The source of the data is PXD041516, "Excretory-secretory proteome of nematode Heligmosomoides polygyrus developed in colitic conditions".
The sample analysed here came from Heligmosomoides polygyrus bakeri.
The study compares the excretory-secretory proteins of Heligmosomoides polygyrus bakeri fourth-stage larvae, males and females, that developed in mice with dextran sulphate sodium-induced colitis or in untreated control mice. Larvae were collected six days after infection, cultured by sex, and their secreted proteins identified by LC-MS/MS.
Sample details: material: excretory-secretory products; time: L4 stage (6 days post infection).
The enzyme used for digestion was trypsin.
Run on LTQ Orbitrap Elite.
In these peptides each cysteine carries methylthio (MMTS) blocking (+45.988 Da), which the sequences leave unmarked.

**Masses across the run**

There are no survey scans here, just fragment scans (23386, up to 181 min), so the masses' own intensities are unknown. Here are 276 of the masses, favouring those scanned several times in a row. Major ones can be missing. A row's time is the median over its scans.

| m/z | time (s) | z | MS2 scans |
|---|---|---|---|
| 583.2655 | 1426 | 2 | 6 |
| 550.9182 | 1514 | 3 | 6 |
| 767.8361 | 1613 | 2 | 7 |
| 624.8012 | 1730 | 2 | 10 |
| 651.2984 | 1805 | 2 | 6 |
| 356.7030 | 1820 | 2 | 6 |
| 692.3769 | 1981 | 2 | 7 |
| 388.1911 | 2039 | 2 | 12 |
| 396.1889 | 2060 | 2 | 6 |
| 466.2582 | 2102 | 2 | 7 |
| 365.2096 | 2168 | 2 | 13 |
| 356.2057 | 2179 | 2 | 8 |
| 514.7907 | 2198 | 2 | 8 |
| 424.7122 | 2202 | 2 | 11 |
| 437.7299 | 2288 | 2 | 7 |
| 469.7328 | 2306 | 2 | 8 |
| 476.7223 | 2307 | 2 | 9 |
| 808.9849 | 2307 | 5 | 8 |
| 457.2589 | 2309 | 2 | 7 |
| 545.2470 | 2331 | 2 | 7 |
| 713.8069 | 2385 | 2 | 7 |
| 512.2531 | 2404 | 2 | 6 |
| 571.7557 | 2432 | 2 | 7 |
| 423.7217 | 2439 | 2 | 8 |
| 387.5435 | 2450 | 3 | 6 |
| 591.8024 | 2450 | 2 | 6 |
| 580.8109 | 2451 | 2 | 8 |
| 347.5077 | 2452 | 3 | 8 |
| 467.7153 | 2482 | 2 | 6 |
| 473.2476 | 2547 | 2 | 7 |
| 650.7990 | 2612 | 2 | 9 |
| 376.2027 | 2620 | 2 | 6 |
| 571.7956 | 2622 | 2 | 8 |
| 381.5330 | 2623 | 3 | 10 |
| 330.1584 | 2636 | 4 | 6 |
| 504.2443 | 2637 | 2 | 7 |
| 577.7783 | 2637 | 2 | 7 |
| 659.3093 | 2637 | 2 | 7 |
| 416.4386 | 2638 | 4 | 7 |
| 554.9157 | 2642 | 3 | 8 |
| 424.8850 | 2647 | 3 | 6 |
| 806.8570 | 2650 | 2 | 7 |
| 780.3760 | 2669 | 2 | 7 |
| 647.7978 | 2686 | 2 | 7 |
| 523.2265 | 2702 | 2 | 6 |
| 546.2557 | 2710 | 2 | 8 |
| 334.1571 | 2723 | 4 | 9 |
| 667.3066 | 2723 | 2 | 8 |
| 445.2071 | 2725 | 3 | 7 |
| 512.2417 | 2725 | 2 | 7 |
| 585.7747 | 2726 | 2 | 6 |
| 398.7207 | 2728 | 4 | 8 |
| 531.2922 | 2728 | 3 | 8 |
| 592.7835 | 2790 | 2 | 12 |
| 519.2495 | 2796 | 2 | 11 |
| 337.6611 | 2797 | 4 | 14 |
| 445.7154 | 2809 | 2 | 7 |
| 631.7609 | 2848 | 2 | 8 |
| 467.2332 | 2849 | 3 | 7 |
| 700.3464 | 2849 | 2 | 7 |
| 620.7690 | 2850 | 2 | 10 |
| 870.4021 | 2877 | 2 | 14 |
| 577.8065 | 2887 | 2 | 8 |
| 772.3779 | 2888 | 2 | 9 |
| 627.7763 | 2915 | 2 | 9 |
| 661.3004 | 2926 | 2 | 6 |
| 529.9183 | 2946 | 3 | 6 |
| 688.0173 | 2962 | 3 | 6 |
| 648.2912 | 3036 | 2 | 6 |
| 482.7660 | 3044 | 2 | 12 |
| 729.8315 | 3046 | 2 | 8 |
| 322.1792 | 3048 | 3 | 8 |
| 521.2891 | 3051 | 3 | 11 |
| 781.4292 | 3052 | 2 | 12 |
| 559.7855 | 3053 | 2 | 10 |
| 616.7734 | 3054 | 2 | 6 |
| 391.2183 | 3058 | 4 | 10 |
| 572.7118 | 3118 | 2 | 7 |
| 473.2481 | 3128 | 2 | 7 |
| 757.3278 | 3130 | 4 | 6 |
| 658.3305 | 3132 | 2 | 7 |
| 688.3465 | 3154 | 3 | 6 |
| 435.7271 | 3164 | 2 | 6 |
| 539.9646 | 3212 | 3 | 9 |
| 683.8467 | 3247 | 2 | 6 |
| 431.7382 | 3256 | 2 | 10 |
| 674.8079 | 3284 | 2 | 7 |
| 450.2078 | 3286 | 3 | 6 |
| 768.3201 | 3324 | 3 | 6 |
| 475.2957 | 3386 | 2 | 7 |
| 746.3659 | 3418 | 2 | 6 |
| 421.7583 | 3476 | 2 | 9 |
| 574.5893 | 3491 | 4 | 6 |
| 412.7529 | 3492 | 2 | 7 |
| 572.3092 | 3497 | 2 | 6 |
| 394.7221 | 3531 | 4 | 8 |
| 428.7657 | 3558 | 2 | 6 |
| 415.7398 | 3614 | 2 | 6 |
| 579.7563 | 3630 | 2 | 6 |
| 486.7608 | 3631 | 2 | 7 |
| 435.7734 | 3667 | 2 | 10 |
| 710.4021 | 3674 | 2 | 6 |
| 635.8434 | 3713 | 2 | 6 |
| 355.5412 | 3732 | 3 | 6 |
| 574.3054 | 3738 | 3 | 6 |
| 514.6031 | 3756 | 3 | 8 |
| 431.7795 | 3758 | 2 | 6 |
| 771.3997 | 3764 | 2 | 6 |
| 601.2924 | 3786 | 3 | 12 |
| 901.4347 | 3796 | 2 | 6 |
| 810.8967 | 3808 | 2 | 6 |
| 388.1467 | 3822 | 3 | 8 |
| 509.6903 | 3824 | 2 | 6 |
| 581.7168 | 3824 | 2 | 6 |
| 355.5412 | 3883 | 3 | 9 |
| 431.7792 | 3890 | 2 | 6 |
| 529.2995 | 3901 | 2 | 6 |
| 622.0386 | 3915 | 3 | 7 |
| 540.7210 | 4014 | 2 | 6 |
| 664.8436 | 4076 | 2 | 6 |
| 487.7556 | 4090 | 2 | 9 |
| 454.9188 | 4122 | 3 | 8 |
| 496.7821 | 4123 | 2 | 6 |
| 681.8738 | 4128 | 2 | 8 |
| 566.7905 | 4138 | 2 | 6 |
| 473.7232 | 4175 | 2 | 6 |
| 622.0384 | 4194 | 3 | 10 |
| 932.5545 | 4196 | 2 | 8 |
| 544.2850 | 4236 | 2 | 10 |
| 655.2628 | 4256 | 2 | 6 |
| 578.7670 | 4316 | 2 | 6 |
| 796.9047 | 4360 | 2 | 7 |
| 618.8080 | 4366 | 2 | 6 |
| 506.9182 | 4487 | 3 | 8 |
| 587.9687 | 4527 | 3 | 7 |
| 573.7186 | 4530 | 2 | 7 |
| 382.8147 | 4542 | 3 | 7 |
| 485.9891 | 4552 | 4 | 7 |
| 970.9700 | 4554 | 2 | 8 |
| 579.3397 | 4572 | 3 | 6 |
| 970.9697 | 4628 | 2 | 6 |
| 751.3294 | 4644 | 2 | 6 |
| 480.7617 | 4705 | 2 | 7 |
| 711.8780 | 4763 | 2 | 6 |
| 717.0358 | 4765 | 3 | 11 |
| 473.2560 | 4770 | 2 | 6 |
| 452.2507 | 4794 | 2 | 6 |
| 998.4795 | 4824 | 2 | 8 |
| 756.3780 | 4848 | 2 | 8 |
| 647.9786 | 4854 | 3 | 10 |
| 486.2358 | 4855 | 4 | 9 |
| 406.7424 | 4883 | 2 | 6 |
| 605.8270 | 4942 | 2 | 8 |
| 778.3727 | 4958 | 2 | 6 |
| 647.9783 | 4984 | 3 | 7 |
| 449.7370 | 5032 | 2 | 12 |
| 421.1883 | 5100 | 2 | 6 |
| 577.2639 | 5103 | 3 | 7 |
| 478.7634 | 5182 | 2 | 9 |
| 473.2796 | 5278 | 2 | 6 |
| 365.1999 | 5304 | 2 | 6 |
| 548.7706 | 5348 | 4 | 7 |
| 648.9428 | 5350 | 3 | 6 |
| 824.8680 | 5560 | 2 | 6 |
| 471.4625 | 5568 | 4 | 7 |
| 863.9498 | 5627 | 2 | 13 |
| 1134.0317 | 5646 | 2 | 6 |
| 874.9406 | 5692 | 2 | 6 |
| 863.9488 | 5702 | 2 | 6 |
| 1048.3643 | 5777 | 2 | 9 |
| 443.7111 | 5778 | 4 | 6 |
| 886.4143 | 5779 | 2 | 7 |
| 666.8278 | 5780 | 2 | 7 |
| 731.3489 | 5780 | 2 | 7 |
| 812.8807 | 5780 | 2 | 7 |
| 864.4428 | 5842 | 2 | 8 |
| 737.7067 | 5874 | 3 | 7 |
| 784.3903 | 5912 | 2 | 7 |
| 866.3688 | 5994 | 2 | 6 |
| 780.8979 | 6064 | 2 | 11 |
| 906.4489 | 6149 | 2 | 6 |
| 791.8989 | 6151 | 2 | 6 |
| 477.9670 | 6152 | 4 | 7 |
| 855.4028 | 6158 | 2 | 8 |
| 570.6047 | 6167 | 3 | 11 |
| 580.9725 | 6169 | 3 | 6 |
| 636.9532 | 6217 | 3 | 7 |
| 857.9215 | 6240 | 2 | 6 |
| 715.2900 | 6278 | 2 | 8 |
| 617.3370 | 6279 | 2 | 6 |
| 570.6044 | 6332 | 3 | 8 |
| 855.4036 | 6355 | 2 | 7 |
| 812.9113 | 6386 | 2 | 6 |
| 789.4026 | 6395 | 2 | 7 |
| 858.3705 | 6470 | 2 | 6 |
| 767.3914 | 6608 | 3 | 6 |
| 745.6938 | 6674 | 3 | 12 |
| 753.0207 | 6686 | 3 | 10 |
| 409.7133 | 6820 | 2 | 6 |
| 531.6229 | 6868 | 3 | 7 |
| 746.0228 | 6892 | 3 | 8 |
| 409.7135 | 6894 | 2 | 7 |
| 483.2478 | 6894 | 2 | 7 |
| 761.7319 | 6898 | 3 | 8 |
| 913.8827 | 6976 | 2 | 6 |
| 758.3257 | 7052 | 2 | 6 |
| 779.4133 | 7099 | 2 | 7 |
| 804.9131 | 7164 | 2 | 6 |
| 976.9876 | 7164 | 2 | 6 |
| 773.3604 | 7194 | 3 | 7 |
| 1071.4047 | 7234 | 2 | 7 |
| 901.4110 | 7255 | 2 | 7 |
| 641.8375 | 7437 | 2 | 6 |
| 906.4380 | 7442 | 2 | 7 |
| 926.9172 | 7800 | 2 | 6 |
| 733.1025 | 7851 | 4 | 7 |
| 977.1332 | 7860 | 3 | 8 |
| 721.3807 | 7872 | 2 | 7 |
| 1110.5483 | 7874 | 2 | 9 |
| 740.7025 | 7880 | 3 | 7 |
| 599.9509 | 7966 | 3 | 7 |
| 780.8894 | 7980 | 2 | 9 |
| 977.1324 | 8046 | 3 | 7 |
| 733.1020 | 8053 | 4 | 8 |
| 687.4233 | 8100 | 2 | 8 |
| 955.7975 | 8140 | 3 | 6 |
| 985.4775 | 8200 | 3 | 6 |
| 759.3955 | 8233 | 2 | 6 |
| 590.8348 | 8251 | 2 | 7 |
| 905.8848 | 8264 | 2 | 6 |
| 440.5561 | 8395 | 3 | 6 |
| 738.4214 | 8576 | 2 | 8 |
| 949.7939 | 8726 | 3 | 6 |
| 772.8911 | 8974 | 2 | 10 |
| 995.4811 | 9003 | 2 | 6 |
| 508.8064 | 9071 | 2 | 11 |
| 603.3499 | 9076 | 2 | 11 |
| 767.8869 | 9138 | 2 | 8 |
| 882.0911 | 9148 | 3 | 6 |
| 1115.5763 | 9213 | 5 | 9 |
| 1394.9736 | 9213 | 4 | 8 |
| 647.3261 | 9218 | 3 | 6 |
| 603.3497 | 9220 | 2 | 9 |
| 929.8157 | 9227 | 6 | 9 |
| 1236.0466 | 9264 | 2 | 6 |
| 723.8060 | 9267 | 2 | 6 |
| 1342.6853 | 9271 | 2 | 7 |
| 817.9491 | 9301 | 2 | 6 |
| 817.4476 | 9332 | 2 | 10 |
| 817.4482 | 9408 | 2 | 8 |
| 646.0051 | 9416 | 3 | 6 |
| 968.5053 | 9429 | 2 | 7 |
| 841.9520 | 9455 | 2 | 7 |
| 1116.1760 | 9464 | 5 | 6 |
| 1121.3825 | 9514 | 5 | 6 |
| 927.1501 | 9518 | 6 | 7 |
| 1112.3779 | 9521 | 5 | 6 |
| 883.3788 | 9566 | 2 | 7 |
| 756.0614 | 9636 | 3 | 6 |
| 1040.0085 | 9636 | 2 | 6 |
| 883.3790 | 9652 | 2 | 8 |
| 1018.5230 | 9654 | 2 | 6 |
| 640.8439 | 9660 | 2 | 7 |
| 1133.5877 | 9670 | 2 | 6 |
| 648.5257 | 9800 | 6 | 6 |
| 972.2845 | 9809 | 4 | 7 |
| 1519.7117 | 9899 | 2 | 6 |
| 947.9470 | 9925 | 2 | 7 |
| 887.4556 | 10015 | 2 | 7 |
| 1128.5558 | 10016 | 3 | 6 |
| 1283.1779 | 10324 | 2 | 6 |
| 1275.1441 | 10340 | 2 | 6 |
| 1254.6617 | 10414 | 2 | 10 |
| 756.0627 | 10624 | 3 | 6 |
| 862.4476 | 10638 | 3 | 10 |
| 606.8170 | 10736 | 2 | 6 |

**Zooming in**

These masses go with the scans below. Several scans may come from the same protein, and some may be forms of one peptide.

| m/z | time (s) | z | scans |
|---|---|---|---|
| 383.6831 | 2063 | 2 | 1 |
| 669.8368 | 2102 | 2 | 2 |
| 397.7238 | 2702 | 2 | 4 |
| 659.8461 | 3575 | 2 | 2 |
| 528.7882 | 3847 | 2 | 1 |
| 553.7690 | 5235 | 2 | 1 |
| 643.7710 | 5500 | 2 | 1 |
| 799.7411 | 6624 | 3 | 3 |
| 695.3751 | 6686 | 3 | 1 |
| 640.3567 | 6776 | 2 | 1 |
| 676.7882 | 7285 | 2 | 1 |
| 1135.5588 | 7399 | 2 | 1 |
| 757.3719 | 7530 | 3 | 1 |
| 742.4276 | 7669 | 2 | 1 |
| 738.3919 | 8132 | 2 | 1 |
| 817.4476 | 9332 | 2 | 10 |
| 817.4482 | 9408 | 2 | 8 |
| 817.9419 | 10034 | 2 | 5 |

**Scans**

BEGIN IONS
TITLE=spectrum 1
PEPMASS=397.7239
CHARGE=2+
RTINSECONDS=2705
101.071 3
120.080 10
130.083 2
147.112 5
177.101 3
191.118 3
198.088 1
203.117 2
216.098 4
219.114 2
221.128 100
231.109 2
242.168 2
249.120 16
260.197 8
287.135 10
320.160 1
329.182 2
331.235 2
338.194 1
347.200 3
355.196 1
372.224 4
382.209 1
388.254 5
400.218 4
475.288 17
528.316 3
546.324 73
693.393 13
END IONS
Explained peaks: 147.112 (y1) | 260.197 (y2) | 331.235 (y3) | 388.254 (y4) | 475.288 (y5) | 546.324 (y6) | 693.393 (y7) | 347.200 (y7++) | 320.160 (b3) | 528.316 (y6-H2O) | 338.194 (y7-H2O++) | 221.128 (a2) | 191.118 (int. FA-CO) | 198.088 (int. ASG-H2O) | 216.098 (int. ASG) | 219.114 (int. FA) | 287.135 (int. ASGA) | 329.182 (int. SGAL) | 120.080 (Imm-F)
Best hit: TFASGALK (prob. 0.99)
From: Secreted protein (HPBE_LOCUS15233, A0A3P7ZP34)

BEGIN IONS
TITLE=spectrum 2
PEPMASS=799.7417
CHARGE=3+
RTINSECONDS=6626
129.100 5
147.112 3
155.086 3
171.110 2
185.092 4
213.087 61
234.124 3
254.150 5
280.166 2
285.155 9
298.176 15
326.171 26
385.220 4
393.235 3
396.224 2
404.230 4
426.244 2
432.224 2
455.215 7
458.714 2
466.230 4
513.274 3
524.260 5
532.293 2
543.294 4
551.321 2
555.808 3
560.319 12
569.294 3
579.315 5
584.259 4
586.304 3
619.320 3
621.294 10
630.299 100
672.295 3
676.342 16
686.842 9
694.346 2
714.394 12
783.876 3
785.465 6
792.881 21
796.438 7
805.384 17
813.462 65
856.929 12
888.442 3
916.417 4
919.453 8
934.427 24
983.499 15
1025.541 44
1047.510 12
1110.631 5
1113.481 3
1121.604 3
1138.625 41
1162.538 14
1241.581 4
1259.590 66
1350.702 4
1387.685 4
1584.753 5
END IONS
Explained peaks: 147.112 (y1) | 385.220 (y3) | 532.293 (y4) | 619.320 (y5) | 676.342 (y6) | 805.384 (y7) | 934.427 (y8) | 1047.510 (y9) | 524.260 (y9++) | 1162.538 (y10) | 1259.590 (y11) | 630.299 (y11++) | 686.842 (y12++) | 1584.753 (y14) | 792.881 (y14++) | 919.453 (y17++) | 560.319 (b5) | 714.394 (b7) | 813.462 (b8) | 1025.541 (b10) | 513.274 (b10++) | 1138.625 (b11) | 1350.702 (b13) | 916.417 (y8-H2O) | 458.714 (y8-H2O++) | 1241.581 (y11-H2O) | 621.294 (y11-H2O++) | 783.876 (y14-H2O++) | 396.224 (b4-NH3) | 543.294 (b5-NH3) | 796.438 (b8-NH3) | 1121.604 (b11-NH3) | 785.465 (a8) | 1110.631 (a11) | 185.092 (int. PD-CO) | 213.087 (int. PD) | 254.150 (int. PGV) | 285.155 (int. VAN) | 326.171 (int. PDI) | 432.224 (int. VANF) | 455.215 (int. PDIE) | 466.230 (int. PGVPD) | 579.315 (int. PGVPDI) | 584.259 (int. PDIEE)
Best hit: KVANFPGVPDIPDIEEGSFTHK (prob. 0.99)
From: Secreted protein (HPBE_LOCUS15233, A0A3P7ZP34)

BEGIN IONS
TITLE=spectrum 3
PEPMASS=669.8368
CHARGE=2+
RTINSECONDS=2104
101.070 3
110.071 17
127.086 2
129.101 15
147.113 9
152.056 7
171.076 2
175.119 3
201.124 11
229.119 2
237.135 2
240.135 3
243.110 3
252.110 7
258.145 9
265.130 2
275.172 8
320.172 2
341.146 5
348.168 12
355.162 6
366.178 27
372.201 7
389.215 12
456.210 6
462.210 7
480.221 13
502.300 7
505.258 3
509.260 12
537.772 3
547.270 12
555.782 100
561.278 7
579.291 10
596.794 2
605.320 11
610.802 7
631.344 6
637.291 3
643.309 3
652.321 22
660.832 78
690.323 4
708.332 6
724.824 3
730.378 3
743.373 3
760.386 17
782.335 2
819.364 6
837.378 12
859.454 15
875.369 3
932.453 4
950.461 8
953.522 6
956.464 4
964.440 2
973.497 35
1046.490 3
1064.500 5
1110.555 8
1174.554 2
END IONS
Explained peaks: 147.113 (y1) | 275.172 (y2) | 389.215 (y3) | 502.300 (y4) | 631.344 (y5) | 760.386 (y6) | 859.454 (y7) | 973.497 (y8) | 1110.555 (y9) | 555.782 (y9++) | 605.320 (y10++) | 229.119 (b2) | 366.178 (b3) | 480.221 (b4) | 579.291 (b5) | 708.332 (b6) | 837.378 (b7) | 950.461 (b8) | 1064.500 (b9) | 129.101 (y1-H2O) | 258.145 (y2-NH3) | 956.464 (y8-NH3) | 547.270 (y9-NH3++) | 348.168 (b3-H2O) | 462.210 (b4-H2O) | 561.278 (b5-H2O) | 690.323 (b6-H2O) | 819.364 (b7-H2O) | 932.453 (b8-H2O) | 1046.490 (b9-H2O) | 1174.554 (b10-H2O) | 201.124 (a2) | 660.832 (p-H2O++) | 237.135 (int. VH) | 243.110 (int. NQ) | 252.110 (int. HN) | 101.070 (Imm-Q) | 110.071 (Imm-H)
Best hit: EVHNVEELNQK (prob. 0.99)
From: Thioredoxin domain-containing protein (HPBE_LOCUS18454, A0A3P8ER50)

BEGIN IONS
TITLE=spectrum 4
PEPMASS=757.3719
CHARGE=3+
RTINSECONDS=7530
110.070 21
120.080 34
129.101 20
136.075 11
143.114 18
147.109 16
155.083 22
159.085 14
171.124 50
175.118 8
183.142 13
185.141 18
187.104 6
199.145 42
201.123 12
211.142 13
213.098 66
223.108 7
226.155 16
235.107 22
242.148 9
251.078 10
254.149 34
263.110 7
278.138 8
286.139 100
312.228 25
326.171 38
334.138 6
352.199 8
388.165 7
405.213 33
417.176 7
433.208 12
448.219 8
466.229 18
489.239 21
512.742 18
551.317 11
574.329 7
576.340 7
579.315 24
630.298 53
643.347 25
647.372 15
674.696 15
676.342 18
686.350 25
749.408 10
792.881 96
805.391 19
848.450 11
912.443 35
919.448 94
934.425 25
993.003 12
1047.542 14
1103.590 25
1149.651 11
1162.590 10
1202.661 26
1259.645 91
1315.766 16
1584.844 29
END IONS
Against scan 2, this peptide measures about 127.11 Da lighter. The peaks in common include scan 2's y6, y8, y11++, y14++ and y17++. Moved by the same mass: that scan's b5 to 433.208 (b4 here), b8 to 686.350 (b7 here).
Explained peaks: 676.342 (y6) | 934.425 (y8) | 630.298 (y11++) | 792.881 (y14++) | 919.448 (y17++) | 286.139 (b3) | 433.208 (b4) | 686.350 (b7) | 129.101 (y1-H2O) | 405.213 (a4) | 254.149 (int. PGV) | 326.171 (int. PDI) | 334.138 (int. AN[Deamidated]F) | 417.176 (int. N[Deamidated]FPG) | 466.229 (int. PGVPD) | 579.315 (int. PGVPDI) | 110.070 (Imm-H) | 120.080 (Imm-F)
Best hit: VAN[Deamidated]FPGVPDIPDIEEGSFTHK (prob. 0.85)
From: Secreted protein (HPBE_LOCUS15233, A0A3P7ZP34)

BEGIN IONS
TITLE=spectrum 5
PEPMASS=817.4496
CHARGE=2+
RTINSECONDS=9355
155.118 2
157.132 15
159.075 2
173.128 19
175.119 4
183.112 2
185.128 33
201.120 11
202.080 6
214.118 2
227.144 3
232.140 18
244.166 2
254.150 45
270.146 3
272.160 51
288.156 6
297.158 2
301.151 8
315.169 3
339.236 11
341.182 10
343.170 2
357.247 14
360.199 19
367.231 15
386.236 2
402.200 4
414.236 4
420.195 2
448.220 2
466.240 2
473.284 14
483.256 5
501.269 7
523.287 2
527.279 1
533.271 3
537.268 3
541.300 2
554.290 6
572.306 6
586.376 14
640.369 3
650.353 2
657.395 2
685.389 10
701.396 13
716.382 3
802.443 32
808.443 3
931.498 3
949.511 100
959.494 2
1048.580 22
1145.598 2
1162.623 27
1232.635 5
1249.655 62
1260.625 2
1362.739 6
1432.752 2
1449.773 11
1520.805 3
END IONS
Explained peaks: 175.119 (y1) | 232.140 (y2) | 360.199 (y3) | 473.284 (y4) | 701.396 (y6) | 802.443 (y7) | 949.511 (y8) | 1048.580 (y9) | 1162.623 (y10) | 1249.655 (y11) | 1362.739 (y12) | 1449.773 (y13) | 1520.805 (y14) | 185.128 (b2) | 272.160 (b3) | 685.389 (b7) | 343.170 (y3-NH3) | 931.498 (y8-H2O) | 1145.598 (y10-NH3) | 1232.635 (y11-NH3) | 1432.752 (y13-NH3) | 716.382 (y13-H2O++) | 254.150 (b3-H2O) | 367.231 (b4-H2O) | 157.132 (a2) | 244.166 (a3) | 657.395 (a7) | 808.443 (p-H2O++) | 159.075 (int. AS) | 202.080 (int. SN) | 214.118 (int. NV) | 270.146 (int. SIS-H2O) | 288.156 (int. SIS) | 297.158 (int. ISN-H2O) | 301.151 (int. SNV) | 315.169 (int. ISN) | 402.200 (int. SISN) | 414.236 (int. ISNV) | 448.220 (int. SNVF)
Best hit: IASISNVFTDLLQGR (prob. 0.99)
From: Secreted protein (HPBE_LOCUS15233, A0A3P7ZP34)

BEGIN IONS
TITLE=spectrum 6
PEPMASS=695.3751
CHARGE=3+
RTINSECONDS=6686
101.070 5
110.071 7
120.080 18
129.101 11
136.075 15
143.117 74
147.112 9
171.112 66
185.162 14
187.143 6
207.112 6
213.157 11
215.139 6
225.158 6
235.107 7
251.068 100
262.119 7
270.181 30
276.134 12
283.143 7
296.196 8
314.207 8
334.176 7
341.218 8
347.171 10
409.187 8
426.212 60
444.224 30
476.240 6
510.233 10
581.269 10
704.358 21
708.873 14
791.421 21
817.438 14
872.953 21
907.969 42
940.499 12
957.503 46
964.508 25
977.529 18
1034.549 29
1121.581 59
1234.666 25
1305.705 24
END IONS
Explained peaks: 147.112 (y1) | 977.529 (y8) | 1034.549 (y9) | 1121.581 (y10) | 1234.666 (y11) | 1305.705 (y12) | 907.969 (y16++) | 957.503 (y17++) | 171.112 (b2) | 270.181 (b3) | 341.218 (b4) | 129.101 (y1-H2O) | 708.873 (y13-NH3++) | 143.117 (a2) | 207.112 (int. AY-CO) | 235.107 (int. AY) | 276.134 (int. FQ) | 334.176 (int. VAY) | 347.171 (int. FQA) | 510.233 (int. AYFQ) | 101.070 (Imm-Q) | 120.080 (Imm-F) | 136.075 (Imm-Y)
Best hit: AVVAYFQALSGPEYEALKK (prob. 0.99)
From: Thioredoxin domain-containing protein (HPBE_LOCUS18454, A0A3P8ER50)

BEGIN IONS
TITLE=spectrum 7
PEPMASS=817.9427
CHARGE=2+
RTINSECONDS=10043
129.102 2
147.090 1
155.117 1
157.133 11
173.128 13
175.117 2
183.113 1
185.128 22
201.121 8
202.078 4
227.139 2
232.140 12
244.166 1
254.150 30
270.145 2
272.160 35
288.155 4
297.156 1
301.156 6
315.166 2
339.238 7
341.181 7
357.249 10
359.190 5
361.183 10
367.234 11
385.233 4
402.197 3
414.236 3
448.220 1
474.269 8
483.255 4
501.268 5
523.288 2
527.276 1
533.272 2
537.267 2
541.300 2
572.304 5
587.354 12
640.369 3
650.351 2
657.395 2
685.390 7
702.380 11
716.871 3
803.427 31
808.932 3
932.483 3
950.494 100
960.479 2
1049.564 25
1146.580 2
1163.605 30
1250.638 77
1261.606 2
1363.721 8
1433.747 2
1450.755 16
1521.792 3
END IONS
Compared with scan 5, this peptide measures about 0.99 Da heavier. The peaks in common include scan 5's b2, b3, b7, y1 and y2. Moved by the same mass: that scan's y3 to 361.183, y4 to 474.269, y6 to 702.380, y7 to 803.427, y8 to 950.494.
Explained peaks: 175.117 (y1) | 232.140 (y2) | 361.183 (y3) | 474.269 (y4) | 587.354 (y5) | 702.380 (y6) | 803.427 (y7) | 950.494 (y8) | 1049.564 (y9) | 1163.605 (y10) | 1250.638 (y11) | 1363.721 (y12) | 1450.755 (y13) | 1521.792 (y14) | 185.128 (b2) | 272.160 (b3) | 685.390 (b7) | 932.483 (y8-H2O) | 1146.580 (y10-NH3) | 716.871 (y13-H2O++) | 254.150 (b3-H2O) | 367.234 (b4-H2O) | 157.133 (a2) | 244.166 (a3) | 657.395 (a7) | 808.932 (p-H2O++) | 270.145 (int. SIS-H2O) | 288.155 (int. SIS) | 297.156 (int. ISN-H2O) | 315.166 (int. ISN) | 359.190 (int. ASIS) | 402.197 (int. SISN) | 414.236 (int. ISNV) | 448.220 (int. SNVF)
Best hit: IASISNVFTDLLQ[Deamidated]GR (prob. 0.99)
From: Secreted protein (HPBE_LOCUS15233, A0A3P7ZP34)

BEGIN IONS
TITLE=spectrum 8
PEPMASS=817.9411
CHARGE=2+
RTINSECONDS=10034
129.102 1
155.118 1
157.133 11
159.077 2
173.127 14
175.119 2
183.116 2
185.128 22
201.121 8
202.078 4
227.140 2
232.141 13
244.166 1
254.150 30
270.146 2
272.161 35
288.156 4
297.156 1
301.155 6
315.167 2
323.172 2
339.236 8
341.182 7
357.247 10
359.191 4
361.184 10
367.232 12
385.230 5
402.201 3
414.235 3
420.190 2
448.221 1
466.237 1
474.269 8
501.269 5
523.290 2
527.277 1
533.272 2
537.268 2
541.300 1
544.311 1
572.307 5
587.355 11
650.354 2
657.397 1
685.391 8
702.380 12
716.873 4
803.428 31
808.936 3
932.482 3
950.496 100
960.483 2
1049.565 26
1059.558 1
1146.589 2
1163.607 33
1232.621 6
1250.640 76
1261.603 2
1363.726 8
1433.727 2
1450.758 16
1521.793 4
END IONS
Same precursor as scan 7 and at about the same time. Shared peaks include that scan's y7, y8, y9, y10, y11, y12, y13 and y14.
Explained peaks: 175.119 (y1) | 232.141 (y2) | 361.184 (y3) | 474.269 (y4) | 587.355 (y5) | 702.380 (y6) | 803.428 (y7) | 950.496 (y8) | 1049.565 (y9) | 1163.607 (y10) | 1250.640 (y11) | 1363.726 (y12) | 1450.758 (y13) | 1521.793 (y14) | 185.128 (b2) | 272.161 (b3) | 685.391 (b7) | 932.482 (y8-H2O) | 1146.589 (y10-NH3) | 1232.621 (y11-H2O) | 1433.727 (y13-NH3) | 716.873 (y13-H2O++) | 254.150 (b3-H2O) | 367.232 (b4-H2O) | 157.133 (a2) | 244.166 (a3) | 657.397 (a7) | 808.936 (p-H2O++) | 159.077 (int. AS) | 270.146 (int. SIS-H2O) | 288.156 (int. SIS) | 297.156 (int. ISN-H2O) | 315.167 (int. ISN) | 359.191 (int. ASIS) | 402.201 (int. SISN) | 414.235 (int. ISNV) | 448.221 (int. SNVF)
Best hit: IASISNVFTDLLQ[Deamidated]GR (prob. 0.99)
From: Secreted protein (HPBE_LOCUS15233, A0A3P7ZP34)

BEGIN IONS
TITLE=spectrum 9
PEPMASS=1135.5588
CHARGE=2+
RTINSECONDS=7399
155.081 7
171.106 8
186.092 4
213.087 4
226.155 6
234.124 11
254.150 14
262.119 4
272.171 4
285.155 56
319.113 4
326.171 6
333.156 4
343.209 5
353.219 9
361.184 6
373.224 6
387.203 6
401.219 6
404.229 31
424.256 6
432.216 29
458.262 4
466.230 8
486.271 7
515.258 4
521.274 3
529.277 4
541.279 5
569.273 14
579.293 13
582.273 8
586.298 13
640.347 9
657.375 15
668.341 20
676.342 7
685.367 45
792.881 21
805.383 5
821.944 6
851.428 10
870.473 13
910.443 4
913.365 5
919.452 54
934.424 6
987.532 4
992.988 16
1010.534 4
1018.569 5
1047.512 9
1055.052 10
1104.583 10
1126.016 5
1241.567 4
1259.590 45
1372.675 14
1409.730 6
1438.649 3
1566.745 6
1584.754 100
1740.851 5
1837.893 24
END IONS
Explained peaks: 676.342 (y6) | 805.383 (y7) | 934.424 (y8) | 1047.512 (y9) | 1259.590 (y11) | 1372.675 (y12) | 1584.754 (y14) | 792.881 (y14++) | 1740.851 (y16) | 1837.893 (y17) | 919.452 (y17++) | 992.988 (y18++) | 285.155 (b3) | 529.277 (b5) | 586.298 (b6) | 685.367 (b7) | 1010.534 (b10) | 515.258 (y4-NH3) | 1566.745 (y14-H2O) | 910.443 (y17-H2O++) | 569.273 (b6-NH3) | 668.341 (b7-NH3) | 657.375 (a7) | 155.081 (int. PG) | 213.087 (int. PD) | 234.124 (int. NF-CO) | 254.150 (int. PGV) | 262.119 (int. NF) | 326.171 (int. PDI) | 333.156 (int. ANF) | 401.219 (int. FPGV) | 466.230 (int. PGVPD)
Best hit: VANFPGVPDIPDIEEGSFTHK picked at isotope +1 (prob. 0.99)
From: Secreted protein (HPBE_LOCUS15233, A0A3P7ZP34)

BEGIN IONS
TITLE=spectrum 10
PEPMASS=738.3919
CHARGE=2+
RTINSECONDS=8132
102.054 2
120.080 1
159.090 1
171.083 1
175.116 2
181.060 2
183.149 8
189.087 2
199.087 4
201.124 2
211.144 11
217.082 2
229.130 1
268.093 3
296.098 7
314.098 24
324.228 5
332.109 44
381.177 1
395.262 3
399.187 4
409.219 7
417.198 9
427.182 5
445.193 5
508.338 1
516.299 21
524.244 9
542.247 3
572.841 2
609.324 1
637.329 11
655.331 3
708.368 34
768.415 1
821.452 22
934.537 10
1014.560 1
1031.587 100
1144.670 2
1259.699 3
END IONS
Explained peaks: 409.219 (y3) | 524.244 (y4) | 637.329 (y5) | 708.368 (y6) | 821.452 (y7) | 934.537 (y8) | 1031.587 (y9) | 516.299 (y9++) | 1144.670 (y10) | 572.841 (y10++) | 1259.699 (y11) | 217.082 (b2) | 332.109 (b3) | 445.193 (b4) | 542.247 (b5) | 655.331 (b6) | 768.415 (b7) | 1014.560 (y9-NH3) | 314.098 (b3-H2O) | 427.182 (b4-H2O) | 102.054 (a1) | 189.087 (a2) | 417.198 (a4) | 183.149 (int. LP-CO) | 211.144 (int. LP) | 324.228 (int. LPL) | 395.262 (int. PLIA) | 120.080 (Imm-F)
Best hit: ESDLPLIAIDSFR (prob. 0.99)
From: Thioredoxin domain-containing protein (HPBE_LOCUS18454, A0A3P8ER50)

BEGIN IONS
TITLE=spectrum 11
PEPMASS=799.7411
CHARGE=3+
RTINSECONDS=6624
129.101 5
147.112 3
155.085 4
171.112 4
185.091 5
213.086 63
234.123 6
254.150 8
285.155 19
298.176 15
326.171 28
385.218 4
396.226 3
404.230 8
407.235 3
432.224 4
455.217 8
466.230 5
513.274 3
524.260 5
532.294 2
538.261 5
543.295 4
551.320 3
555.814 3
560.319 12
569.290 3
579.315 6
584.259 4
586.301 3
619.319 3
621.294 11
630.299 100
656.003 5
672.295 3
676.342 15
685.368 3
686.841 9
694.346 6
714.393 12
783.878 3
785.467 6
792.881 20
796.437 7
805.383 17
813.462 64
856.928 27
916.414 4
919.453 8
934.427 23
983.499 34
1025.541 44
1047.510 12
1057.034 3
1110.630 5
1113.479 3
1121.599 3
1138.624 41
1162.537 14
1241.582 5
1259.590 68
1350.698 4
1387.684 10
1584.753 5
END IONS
Same precursor as scan 2 and at about the same time. Shared peaks include scan 2's y9++, y10, y11, y11++, y12++, y14, y14++ and y17++.
Explained peaks: 147.112 (y1) | 385.218 (y3) | 619.319 (y5) | 676.342 (y6) | 805.383 (y7) | 934.427 (y8) | 1047.510 (y9) | 524.260 (y9++) | 1162.537 (y10) | 1259.590 (y11) | 630.299 (y11++) | 686.841 (y12++) | 1584.753 (y14) | 792.881 (y14++) | 919.453 (y17++) | 560.319 (b5) | 714.393 (b7) | 813.462 (b8) | 407.235 (b8++) | 1025.541 (b10) | 513.274 (b10++) | 1138.624 (b11) | 1350.698 (b13) | 129.101 (y1-H2O) | 916.414 (y8-H2O) | 1241.582 (y11-H2O) | 621.294 (y11-H2O++) | 783.878 (y14-H2O++) | 396.226 (b4-NH3) | 543.295 (b5-NH3) | 796.437 (b8-NH3) | 1121.599 (b11-NH3) | 785.467 (a8) | 1110.630 (a11) | 171.112 (int. VA) | 185.091 (int. PD-CO) | 213.086 (int. PD) | 254.150 (int. PGV) | 285.155 (int. VAN) | 326.171 (int. PDI) | 432.224 (int. VANF) | 455.217 (int. PDIE) | 466.230 (int. PGVPD) | 579.315 (int. PGVPDI) | 584.259 (int. PDIEE)
Best hit: KVANFPGVPDIPDIEEGSFTHK (prob. 0.99)
From: Secreted protein (HPBE_LOCUS15233, A0A3P7ZP34)

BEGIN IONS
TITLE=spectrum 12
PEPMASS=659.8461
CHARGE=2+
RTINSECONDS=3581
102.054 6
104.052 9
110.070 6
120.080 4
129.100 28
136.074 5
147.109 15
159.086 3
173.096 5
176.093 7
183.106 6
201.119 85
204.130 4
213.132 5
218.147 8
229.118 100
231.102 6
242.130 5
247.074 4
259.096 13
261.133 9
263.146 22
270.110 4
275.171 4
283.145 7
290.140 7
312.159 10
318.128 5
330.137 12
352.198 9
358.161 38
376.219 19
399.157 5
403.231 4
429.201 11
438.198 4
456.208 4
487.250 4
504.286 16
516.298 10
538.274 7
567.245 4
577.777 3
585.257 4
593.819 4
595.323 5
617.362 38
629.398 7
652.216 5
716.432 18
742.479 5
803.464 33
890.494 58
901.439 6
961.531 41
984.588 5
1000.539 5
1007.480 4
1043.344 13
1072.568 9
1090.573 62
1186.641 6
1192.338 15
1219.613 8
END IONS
Explained peaks: 218.147 (y2) | 376.219 (y4) | 617.362 (y6) | 716.432 (y7) | 803.464 (y8) | 890.494 (y9) | 961.531 (y10) | 1090.573 (y11) | 1219.613 (y12) | 229.118 (b2) | 358.161 (b3) | 429.201 (b4) | 487.250 (y5-NH3) | 1072.568 (y11-H2O) | 585.257 (b6-H2O) | 102.054 (Imm-E)
Best hit: VEEASSVLQSAAK (prob. 0.99)
From: Polyadenylate-binding protein (HPBE_LOCUS10445, A0A3P7YBD5)

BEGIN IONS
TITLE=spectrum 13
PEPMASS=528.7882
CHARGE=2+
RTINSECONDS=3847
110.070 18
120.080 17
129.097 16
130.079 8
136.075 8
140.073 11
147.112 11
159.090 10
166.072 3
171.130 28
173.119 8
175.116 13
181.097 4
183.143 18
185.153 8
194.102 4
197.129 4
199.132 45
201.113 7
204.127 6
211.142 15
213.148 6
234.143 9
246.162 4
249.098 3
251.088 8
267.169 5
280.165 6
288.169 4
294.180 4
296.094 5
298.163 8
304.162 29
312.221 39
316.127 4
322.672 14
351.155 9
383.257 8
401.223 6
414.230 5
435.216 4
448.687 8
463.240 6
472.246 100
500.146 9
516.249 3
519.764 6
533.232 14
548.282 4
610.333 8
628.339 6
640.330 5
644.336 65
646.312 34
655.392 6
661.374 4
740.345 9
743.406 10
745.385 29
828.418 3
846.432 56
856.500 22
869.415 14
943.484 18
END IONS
Explained peaks: 175.116 (y1) | 304.162 (y2) | 533.232 (y4) | 646.312 (y5) | 745.385 (y6) | 846.432 (y7) | 943.484 (y8) | 472.246 (y8++) | 211.142 (b2) | 828.418 (y7-H2O) | 463.240 (y8-H2O++) | 294.180 (b3-H2O) | 640.330 (int. PTVLND)
Best hit: LPTVLNDER (prob. 0.99)
From: GLOBIN domain-containing protein (HPBE_LOCUS14405, A0A183G022)

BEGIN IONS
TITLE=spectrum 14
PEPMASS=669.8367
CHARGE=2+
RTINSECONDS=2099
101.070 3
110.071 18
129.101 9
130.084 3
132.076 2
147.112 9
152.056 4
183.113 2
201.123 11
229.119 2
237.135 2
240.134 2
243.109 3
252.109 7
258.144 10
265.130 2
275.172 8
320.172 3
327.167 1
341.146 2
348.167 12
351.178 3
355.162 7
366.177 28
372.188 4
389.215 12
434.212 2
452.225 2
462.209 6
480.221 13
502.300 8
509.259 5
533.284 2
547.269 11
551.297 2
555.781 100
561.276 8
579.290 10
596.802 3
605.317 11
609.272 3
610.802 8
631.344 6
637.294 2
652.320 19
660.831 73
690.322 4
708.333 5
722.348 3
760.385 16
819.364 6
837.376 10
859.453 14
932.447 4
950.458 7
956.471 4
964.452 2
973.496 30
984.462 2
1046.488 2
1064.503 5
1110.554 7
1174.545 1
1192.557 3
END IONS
The same precursor as scan 3 and at about the same time. Recurring here: that scan's y4, y5, y6, y7, y8, y9, y9++ and y10++.
Explained peaks: 147.112 (y1) | 275.172 (y2) | 389.215 (y3) | 502.300 (y4) | 631.344 (y5) | 760.385 (y6) | 859.453 (y7) | 973.496 (y8) | 1110.554 (y9) | 555.781 (y9++) | 605.317 (y10++) | 229.119 (b2) | 366.177 (b3) | 480.221 (b4) | 579.290 (b5) | 708.333 (b6) | 837.376 (b7) | 950.458 (b8) | 1064.503 (b9) | 1192.557 (b10) | 129.101 (y1-H2O) | 130.084 (y1-NH3) | 258.144 (y2-NH3) | 372.188 (y3-NH3) | 956.471 (y8-NH3) | 547.269 (y9-NH3++) | 596.802 (y10-NH3++) | 348.167 (b3-H2O) | 462.209 (b4-H2O) | 561.276 (b5-H2O) | 690.322 (b6-H2O) | 819.364 (b7-H2O) | 932.447 (b8-H2O) | 1046.488 (b9-H2O) | 1174.545 (b10-H2O) | 201.123 (a2) | 452.225 (a4) | 551.297 (a5) | 660.831 (p-H2O++) | 237.135 (int. VH) | 243.109 (int. NQ) | 252.109 (int. HN) | 351.178 (int. VHN) | 101.070 (Imm-Q) | 110.071 (Imm-H)
Best hit: EVHNVEELNQK (prob. 0.99)
From: Thioredoxin domain-containing protein (HPBE_LOCUS18454, A0A3P8ER50)

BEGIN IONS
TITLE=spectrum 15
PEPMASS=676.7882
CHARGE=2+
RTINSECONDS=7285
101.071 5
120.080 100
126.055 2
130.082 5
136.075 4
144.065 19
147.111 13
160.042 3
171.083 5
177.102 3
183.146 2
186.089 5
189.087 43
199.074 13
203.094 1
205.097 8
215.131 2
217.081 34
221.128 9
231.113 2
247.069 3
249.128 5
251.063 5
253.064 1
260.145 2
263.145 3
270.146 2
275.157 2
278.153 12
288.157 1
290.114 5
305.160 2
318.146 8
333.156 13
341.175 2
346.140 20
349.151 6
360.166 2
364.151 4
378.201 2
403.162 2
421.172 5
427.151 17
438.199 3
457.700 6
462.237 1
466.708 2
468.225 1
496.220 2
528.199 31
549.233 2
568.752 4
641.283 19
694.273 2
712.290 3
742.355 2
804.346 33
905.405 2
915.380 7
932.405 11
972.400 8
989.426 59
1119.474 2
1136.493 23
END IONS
Explained peaks: 147.111 (y1) | 278.153 (y2) | 427.151 (y3) | 528.199 (y4) | 641.283 (y5) | 804.346 (y6) | 932.405 (y7) | 466.708 (y7++) | 989.426 (y8) | 1136.493 (y9) | 568.752 (y9++) | 217.081 (b2) | 364.151 (b3) | 421.172 (b4) | 549.233 (b5) | 712.290 (b6) | 260.145 (y2-H2O) | 915.380 (y7-NH3) | 457.700 (y7-H2O++) | 972.400 (y8-NH3) | 1119.474 (y9-NH3) | 199.074 (b2-H2O) | 346.140 (b3-H2O) | 403.162 (b4-H2O) | 189.087 (a2) | 177.102 (int. FG-CO) | 186.089 (int. GQ) | 205.097 (int. FG) | 333.156 (int. FGQ) | 349.151 (int. GQY) | 378.201 (int. YLT) | 462.237 (int. GQYL) | 496.220 (int. FGQY) | 101.071 (Imm-Q) | 120.080 (Imm-F) | 136.075 (Imm-Y)
Best hit: DTFGQYLTCMK (prob. 0.99)
From: Secreted protein (HPBE_LOCUS15233, A0A3P7ZP34)

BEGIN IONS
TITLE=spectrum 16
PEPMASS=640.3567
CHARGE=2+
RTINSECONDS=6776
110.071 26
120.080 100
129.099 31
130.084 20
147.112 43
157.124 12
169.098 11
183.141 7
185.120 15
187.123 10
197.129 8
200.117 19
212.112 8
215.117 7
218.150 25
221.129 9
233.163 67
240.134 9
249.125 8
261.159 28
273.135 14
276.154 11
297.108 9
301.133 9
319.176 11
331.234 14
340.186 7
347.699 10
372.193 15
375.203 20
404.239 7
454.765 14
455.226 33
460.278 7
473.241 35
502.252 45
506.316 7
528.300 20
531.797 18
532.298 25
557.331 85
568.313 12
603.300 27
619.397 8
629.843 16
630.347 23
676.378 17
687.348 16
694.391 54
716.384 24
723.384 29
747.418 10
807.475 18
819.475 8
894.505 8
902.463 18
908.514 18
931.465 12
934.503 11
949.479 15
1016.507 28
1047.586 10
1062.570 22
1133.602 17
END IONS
Explained peaks: 147.112 (y1) | 218.150 (y2) | 331.234 (y3) | 460.278 (y4) | 557.331 (y5) | 694.391 (y6) | 347.699 (y6++) | 807.475 (y7) | 404.239 (y7++) | 908.514 (y8) | 454.765 (y8++) | 528.300 (y9++) | 372.193 (b3) | 473.241 (b4) | 723.384 (b6) | 949.479 (b8) | 1062.570 (b9) | 1133.602 (b10) | 130.084 (y1-NH3) | 676.378 (y6-H2O) | 455.226 (b4-H2O) | 568.313 (b5-H2O) | 931.465 (b8-H2O) | 197.129 (a2) | 221.129 (int. FT-CO) | 249.125 (int. FT) | 261.159 (int. LF) | 340.186 (int. PEL) | 110.071 (Imm-H) | 120.080 (Imm-F)
Best hit: [Gln->pyro-Glu]-QLFTLHPELAK (prob. 0.99)
From: GLOBIN domain-containing protein (HPBE_LOCUS14405, A0A183G022)

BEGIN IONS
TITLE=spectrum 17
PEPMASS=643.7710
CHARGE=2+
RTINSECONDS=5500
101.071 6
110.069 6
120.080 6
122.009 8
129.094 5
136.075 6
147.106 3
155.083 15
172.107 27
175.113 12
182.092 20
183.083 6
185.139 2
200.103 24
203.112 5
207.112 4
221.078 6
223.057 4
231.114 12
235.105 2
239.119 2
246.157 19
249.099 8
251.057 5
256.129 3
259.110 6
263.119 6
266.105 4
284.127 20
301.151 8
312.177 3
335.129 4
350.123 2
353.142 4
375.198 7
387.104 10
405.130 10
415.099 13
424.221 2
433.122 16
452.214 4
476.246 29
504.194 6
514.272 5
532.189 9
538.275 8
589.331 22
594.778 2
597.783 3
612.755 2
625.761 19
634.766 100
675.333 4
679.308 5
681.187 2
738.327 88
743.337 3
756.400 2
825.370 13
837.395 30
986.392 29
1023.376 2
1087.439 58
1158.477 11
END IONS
Explained peaks: 246.157 (y2) | 375.198 (y3) | 476.246 (y4) | 589.331 (y5) | 738.327 (y6) | 837.395 (y7) | 986.392 (y8) | 1087.439 (y9) | 1158.477 (y10) | 200.103 (b2) | 301.151 (b3) | 182.092 (b2-H2O) | 284.127 (b3-NH3) | 433.122 (b4-NH3) | 532.189 (b5-NH3) | 681.187 (b6-NH3) | 1023.376 (b9-H2O) | 101.071 (a1) | 172.107 (a2) | 634.766 (p-H2O++) | 350.123 (int. TCV)
Best hit: QATCVCITEAR (prob. 0.99)
From: Secreted protein (HPBE_LOCUS15233, A0A3P7ZP34)

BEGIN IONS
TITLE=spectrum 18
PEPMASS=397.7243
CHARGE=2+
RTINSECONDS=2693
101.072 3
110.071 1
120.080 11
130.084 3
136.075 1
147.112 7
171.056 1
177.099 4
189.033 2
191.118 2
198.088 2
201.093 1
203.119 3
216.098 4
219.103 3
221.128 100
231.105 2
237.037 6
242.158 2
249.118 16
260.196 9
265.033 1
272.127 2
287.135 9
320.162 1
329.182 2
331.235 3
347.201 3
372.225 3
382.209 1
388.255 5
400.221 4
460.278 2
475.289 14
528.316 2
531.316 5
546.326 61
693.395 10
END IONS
The same precursor as scan 1 and at about the same time. Recurring here: scan 1's y1, y2, y3, y4, y5, y6, y7 and y7++.
Explained peaks: 147.112 (y1) | 260.196 (y2) | 331.235 (y3) | 388.255 (y4) | 475.289 (y5) | 546.326 (y6) | 693.395 (y7) | 347.201 (y7++) | 320.162 (b3) | 528.316 (y6-H2O) | 221.128 (a2) | 198.088 (int. ASG-H2O) | 216.098 (int. ASG) | 287.135 (int. ASGA) | 329.182 (int. SGAL) | 120.080 (Imm-F)
Best hit: TFASGALK (prob. 0.99)
From: Secreted protein (HPBE_LOCUS15233, A0A3P7ZP34)

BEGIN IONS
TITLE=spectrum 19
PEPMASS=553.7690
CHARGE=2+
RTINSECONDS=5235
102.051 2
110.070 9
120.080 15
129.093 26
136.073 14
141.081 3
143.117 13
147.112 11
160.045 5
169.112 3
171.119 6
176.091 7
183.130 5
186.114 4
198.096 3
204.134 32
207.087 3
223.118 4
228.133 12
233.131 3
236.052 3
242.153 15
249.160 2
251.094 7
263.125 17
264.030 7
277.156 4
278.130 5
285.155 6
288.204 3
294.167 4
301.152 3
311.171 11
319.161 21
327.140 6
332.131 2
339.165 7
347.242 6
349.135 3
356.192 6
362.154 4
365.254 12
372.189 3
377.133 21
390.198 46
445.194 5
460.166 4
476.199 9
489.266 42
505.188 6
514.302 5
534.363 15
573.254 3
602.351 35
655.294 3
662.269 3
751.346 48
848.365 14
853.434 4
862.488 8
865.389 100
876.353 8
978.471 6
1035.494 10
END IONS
Explained peaks: 147.112 (y1) | 204.134 (y2) | 319.161 (y3) | 390.198 (y4) | 489.266 (y5) | 602.351 (y6) | 751.346 (y7) | 865.389 (y8) | 978.471 (y9) | 1035.494 (y10) | 356.192 (b4) | 505.188 (b5) | 301.152 (y3-H2O) | 372.189 (y4-H2O) | 848.365 (y8-NH3) | 339.165 (b4-NH3) | 228.133 (int. IN) | 285.155 (int. GIN) | 362.154 (int. CLV) | 377.133 (int. INC) | 476.199 (int. NCLV)
Best hit: AGINCLVADGK (prob. 0.99)
From: a variant or close relative of Thioredoxin domain-containing protein (HPBE_LOCUS18454, A0A3P8ER50)

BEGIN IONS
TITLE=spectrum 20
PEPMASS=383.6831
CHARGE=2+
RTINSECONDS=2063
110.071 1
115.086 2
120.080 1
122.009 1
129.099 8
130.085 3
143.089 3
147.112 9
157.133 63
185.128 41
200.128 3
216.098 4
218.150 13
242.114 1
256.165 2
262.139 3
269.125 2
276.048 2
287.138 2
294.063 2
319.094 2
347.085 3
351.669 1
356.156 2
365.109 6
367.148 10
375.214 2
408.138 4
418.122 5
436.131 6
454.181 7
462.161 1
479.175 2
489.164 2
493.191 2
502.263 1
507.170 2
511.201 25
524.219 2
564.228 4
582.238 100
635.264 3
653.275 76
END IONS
Explained peaks: 147.112 (y1) | 218.150 (y2) | 367.148 (y3) | 454.181 (y4) | 511.201 (y5) | 582.238 (y6) | 653.275 (y7) | 185.128 (b2) | 256.165 (b3) | 130.085 (y1-NH3) | 493.191 (y5-H2O) | 564.228 (y6-H2O) | 635.264 (y7-H2O) | 157.133 (a2) | 216.098 (int. AGS)
Best hit: LAAGSCAK (prob. 0.99)
From: Secreted protein (HPBE_LOCUS15233, A0A3P7ZP34)

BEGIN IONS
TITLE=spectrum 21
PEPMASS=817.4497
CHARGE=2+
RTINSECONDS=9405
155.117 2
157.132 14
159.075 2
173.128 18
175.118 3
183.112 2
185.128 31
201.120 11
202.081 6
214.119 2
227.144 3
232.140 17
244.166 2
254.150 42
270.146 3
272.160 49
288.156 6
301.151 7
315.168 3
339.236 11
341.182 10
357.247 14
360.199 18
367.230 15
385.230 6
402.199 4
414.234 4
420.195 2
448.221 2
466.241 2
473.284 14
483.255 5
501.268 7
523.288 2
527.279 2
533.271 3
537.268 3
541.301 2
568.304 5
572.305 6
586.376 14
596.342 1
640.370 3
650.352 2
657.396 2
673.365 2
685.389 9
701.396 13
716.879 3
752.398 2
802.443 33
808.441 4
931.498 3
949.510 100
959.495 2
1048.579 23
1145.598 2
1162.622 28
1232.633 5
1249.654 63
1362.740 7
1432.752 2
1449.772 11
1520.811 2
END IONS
The same precursor as scan 5. Shared peaks include that scan's y7, y8, y9, y10, y11, y12, y13 and y14.
Explained peaks: 175.118 (y1) | 232.140 (y2) | 360.199 (y3) | 473.284 (y4) | 701.396 (y6) | 802.443 (y7) | 949.510 (y8) | 1048.579 (y9) | 1162.622 (y10) | 1249.654 (y11) | 1362.740 (y12) | 1449.772 (y13) | 1520.811 (y14) | 185.128 (b2) | 272.160 (b3) | 685.389 (b7) | 931.498 (y8-H2O) | 1145.598 (y10-NH3) | 1232.633 (y11-NH3) | 673.365 (y12-NH3++) | 1432.752 (y13-NH3) | 716.879 (y13-NH3++) | 752.398 (y14-NH3++) | 254.150 (b3-H2O) | 367.230 (b4-H2O) | 568.304 (b6-H2O) | 157.132 (a2) | 244.166 (a3) | 657.396 (a7) | 808.441 (p-H2O++) | 159.075 (int. AS) | 202.081 (int. SN) | 214.119 (int. NV) | 270.146 (int. SIS-H2O) | 288.156 (int. SIS) | 301.151 (int. SNV) | 315.168 (int. ISN) | 402.199 (int. SISN) | 414.234 (int. ISNV) | 448.221 (int. SNVF)
Best hit: IASISNVFTDLLQGR (prob. 0.99)
From: Secreted protein (HPBE_LOCUS15233, A0A3P7ZP34)

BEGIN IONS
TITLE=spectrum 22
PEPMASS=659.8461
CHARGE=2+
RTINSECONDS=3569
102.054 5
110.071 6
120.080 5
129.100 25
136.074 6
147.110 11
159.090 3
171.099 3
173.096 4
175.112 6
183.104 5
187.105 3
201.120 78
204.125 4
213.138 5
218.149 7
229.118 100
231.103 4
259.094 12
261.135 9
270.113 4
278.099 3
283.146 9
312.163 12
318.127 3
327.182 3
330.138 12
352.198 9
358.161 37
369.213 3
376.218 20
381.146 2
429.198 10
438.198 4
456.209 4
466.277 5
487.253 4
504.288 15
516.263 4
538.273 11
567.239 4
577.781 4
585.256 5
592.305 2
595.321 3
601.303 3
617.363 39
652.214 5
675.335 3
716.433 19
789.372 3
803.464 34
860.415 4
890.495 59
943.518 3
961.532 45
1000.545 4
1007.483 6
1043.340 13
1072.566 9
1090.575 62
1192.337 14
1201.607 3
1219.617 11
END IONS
Same precursor as scan 12 and at about the same time. Recurring here: scan 12's y4, y6, y7, y8, y9, y10, y11 and y12.
Explained peaks: 218.149 (y2) | 376.218 (y4) | 617.363 (y6) | 716.433 (y7) | 803.464 (y8) | 890.495 (y9) | 961.532 (y10) | 1090.575 (y11) | 1219.617 (y12) | 229.118 (b2) | 358.161 (b3) | 429.198 (b4) | 487.253 (y5-NH3) | 943.518 (y10-H2O) | 1072.566 (y11-H2O) | 1201.607 (y12-H2O) | 601.303 (y12-H2O++) | 585.256 (b6-H2O) | 259.094 (int. EE) | 102.054 (Imm-E)
Best hit: VEEASSVLQSAAK (prob. 0.99)
From: Polyadenylate-binding protein (HPBE_LOCUS10445, A0A3P7YBD5)

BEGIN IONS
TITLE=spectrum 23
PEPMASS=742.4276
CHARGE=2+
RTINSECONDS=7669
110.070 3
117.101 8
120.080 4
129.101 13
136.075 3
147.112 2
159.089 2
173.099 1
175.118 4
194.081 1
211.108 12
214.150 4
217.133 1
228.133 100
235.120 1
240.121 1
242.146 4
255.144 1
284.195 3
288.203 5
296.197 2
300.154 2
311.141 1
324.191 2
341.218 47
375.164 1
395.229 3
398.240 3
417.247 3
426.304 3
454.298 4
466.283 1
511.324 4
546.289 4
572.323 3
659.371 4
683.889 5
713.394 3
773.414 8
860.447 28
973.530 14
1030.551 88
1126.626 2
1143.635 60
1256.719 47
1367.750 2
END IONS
Explained peaks: 175.118 (y1) | 288.203 (y2) | 417.247 (y3) | 546.289 (y4) | 659.371 (y5) | 773.414 (y6) | 860.447 (y7) | 973.530 (y8) | 1030.551 (y9) | 1143.635 (y10) | 572.323 (y10++) | 1256.719 (y11) | 228.133 (b2) | 341.218 (b3) | 454.298 (b4) | 511.324 (b5) | 1367.750 (y12-NH3) | 683.889 (y12-H2O++) | 211.108 (b2-NH3) | 324.191 (b3-NH3) | 426.304 (a4) | 284.195 (int. IIG)
Best hit: VQIIGLSNLEELR (prob. 0.99)
From: Pribosyltran domain-containing protein (HPBE_LOCUS5928, A0A183FGV2)

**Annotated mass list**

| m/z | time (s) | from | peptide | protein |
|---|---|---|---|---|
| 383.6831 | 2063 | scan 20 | LAAGSCAK | Secreted protein (A0A3P7ZP34) |
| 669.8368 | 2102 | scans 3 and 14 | EVHNVEELNQK | Thioredoxin domain-containing protein (A0A3P8ER50) |
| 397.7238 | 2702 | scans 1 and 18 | TFASGALK | Secreted protein (A0A3P7ZP34) |
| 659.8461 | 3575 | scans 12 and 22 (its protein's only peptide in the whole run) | VEEASSVLQSAAK | Polyadenylate-binding protein (A0A3P7YBD5) (rests on one peptide) |
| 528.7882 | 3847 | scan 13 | LPTVLNDER | GLOBIN domain-containing protein (A0A183G022) |
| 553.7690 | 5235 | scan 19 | AGINCLVADGK | a variant or close relative of Thioredoxin domain-containing protein (A0A3P8ER50) |
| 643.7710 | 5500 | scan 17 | QATCVCITEAR | Secreted protein (A0A3P7ZP34) |
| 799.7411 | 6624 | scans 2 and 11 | KVANFPGVPDIPDIEEGSFTHK | Secreted protein (A0A3P7ZP34) |
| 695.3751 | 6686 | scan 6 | AVVAYFQALSGPEYEALKK | Thioredoxin domain-containing protein (A0A3P8ER50) |
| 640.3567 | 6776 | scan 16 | [Gln->pyro-Glu]-QLFTLHPELAK | GLOBIN domain-containing protein (A0A183G022) |
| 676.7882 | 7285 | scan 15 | DTFGQYLTCMK | Secreted protein (A0A3P7ZP34) |
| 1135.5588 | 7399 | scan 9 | VANFPGVPDIPDIEEGSFTHK picked at isotope +1 | Secreted protein (A0A3P7ZP34) |
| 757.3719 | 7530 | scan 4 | VAN[Deamidated]FPGVPDIPDIEEGSFTHK | Secreted protein (A0A3P7ZP34) |
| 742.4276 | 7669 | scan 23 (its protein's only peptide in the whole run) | VQIIGLSNLEELR | Pribosyltran domain-containing protein (A0A183FGV2) (rests on one peptide) |
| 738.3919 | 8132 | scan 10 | ESDLPLIAIDSFR | Thioredoxin domain-containing protein (A0A3P8ER50) |
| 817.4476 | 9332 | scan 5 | IASISNVFTDLLQGR | Secreted protein (A0A3P7ZP34) |
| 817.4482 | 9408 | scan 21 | IASISNVFTDLLQGR | Secreted protein (A0A3P7ZP34) |
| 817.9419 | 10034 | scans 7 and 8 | IASISNVFTDLLQ[Deamidated]GR | Secreted protein (A0A3P7ZP34) |

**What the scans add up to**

- Scans 1, 2, 4, 5, 7, 8, 9, 11, 15, 17, 18, 20 and 21: 7 peptides of Secreted protein (HPBE_LOCUS15233, A0A3P7ZP34). These scans cover residues 25-35, 100-107, 139-160, 217-224, 231-241 and 248-262 of its 366 residues.
- Scans 3, 6, 10, 14 and 19: 4 peptides of Thioredoxin domain-containing protein (HPBE_LOCUS18454, A0A3P8ER50) or of its close relatives.
- Scans 13 and 16: 2 peptides of GLOBIN domain-containing protein (HPBE_LOCUS14405, A0A183G022). These scans cover residues 27-37 and 69-77 of its 143 residues.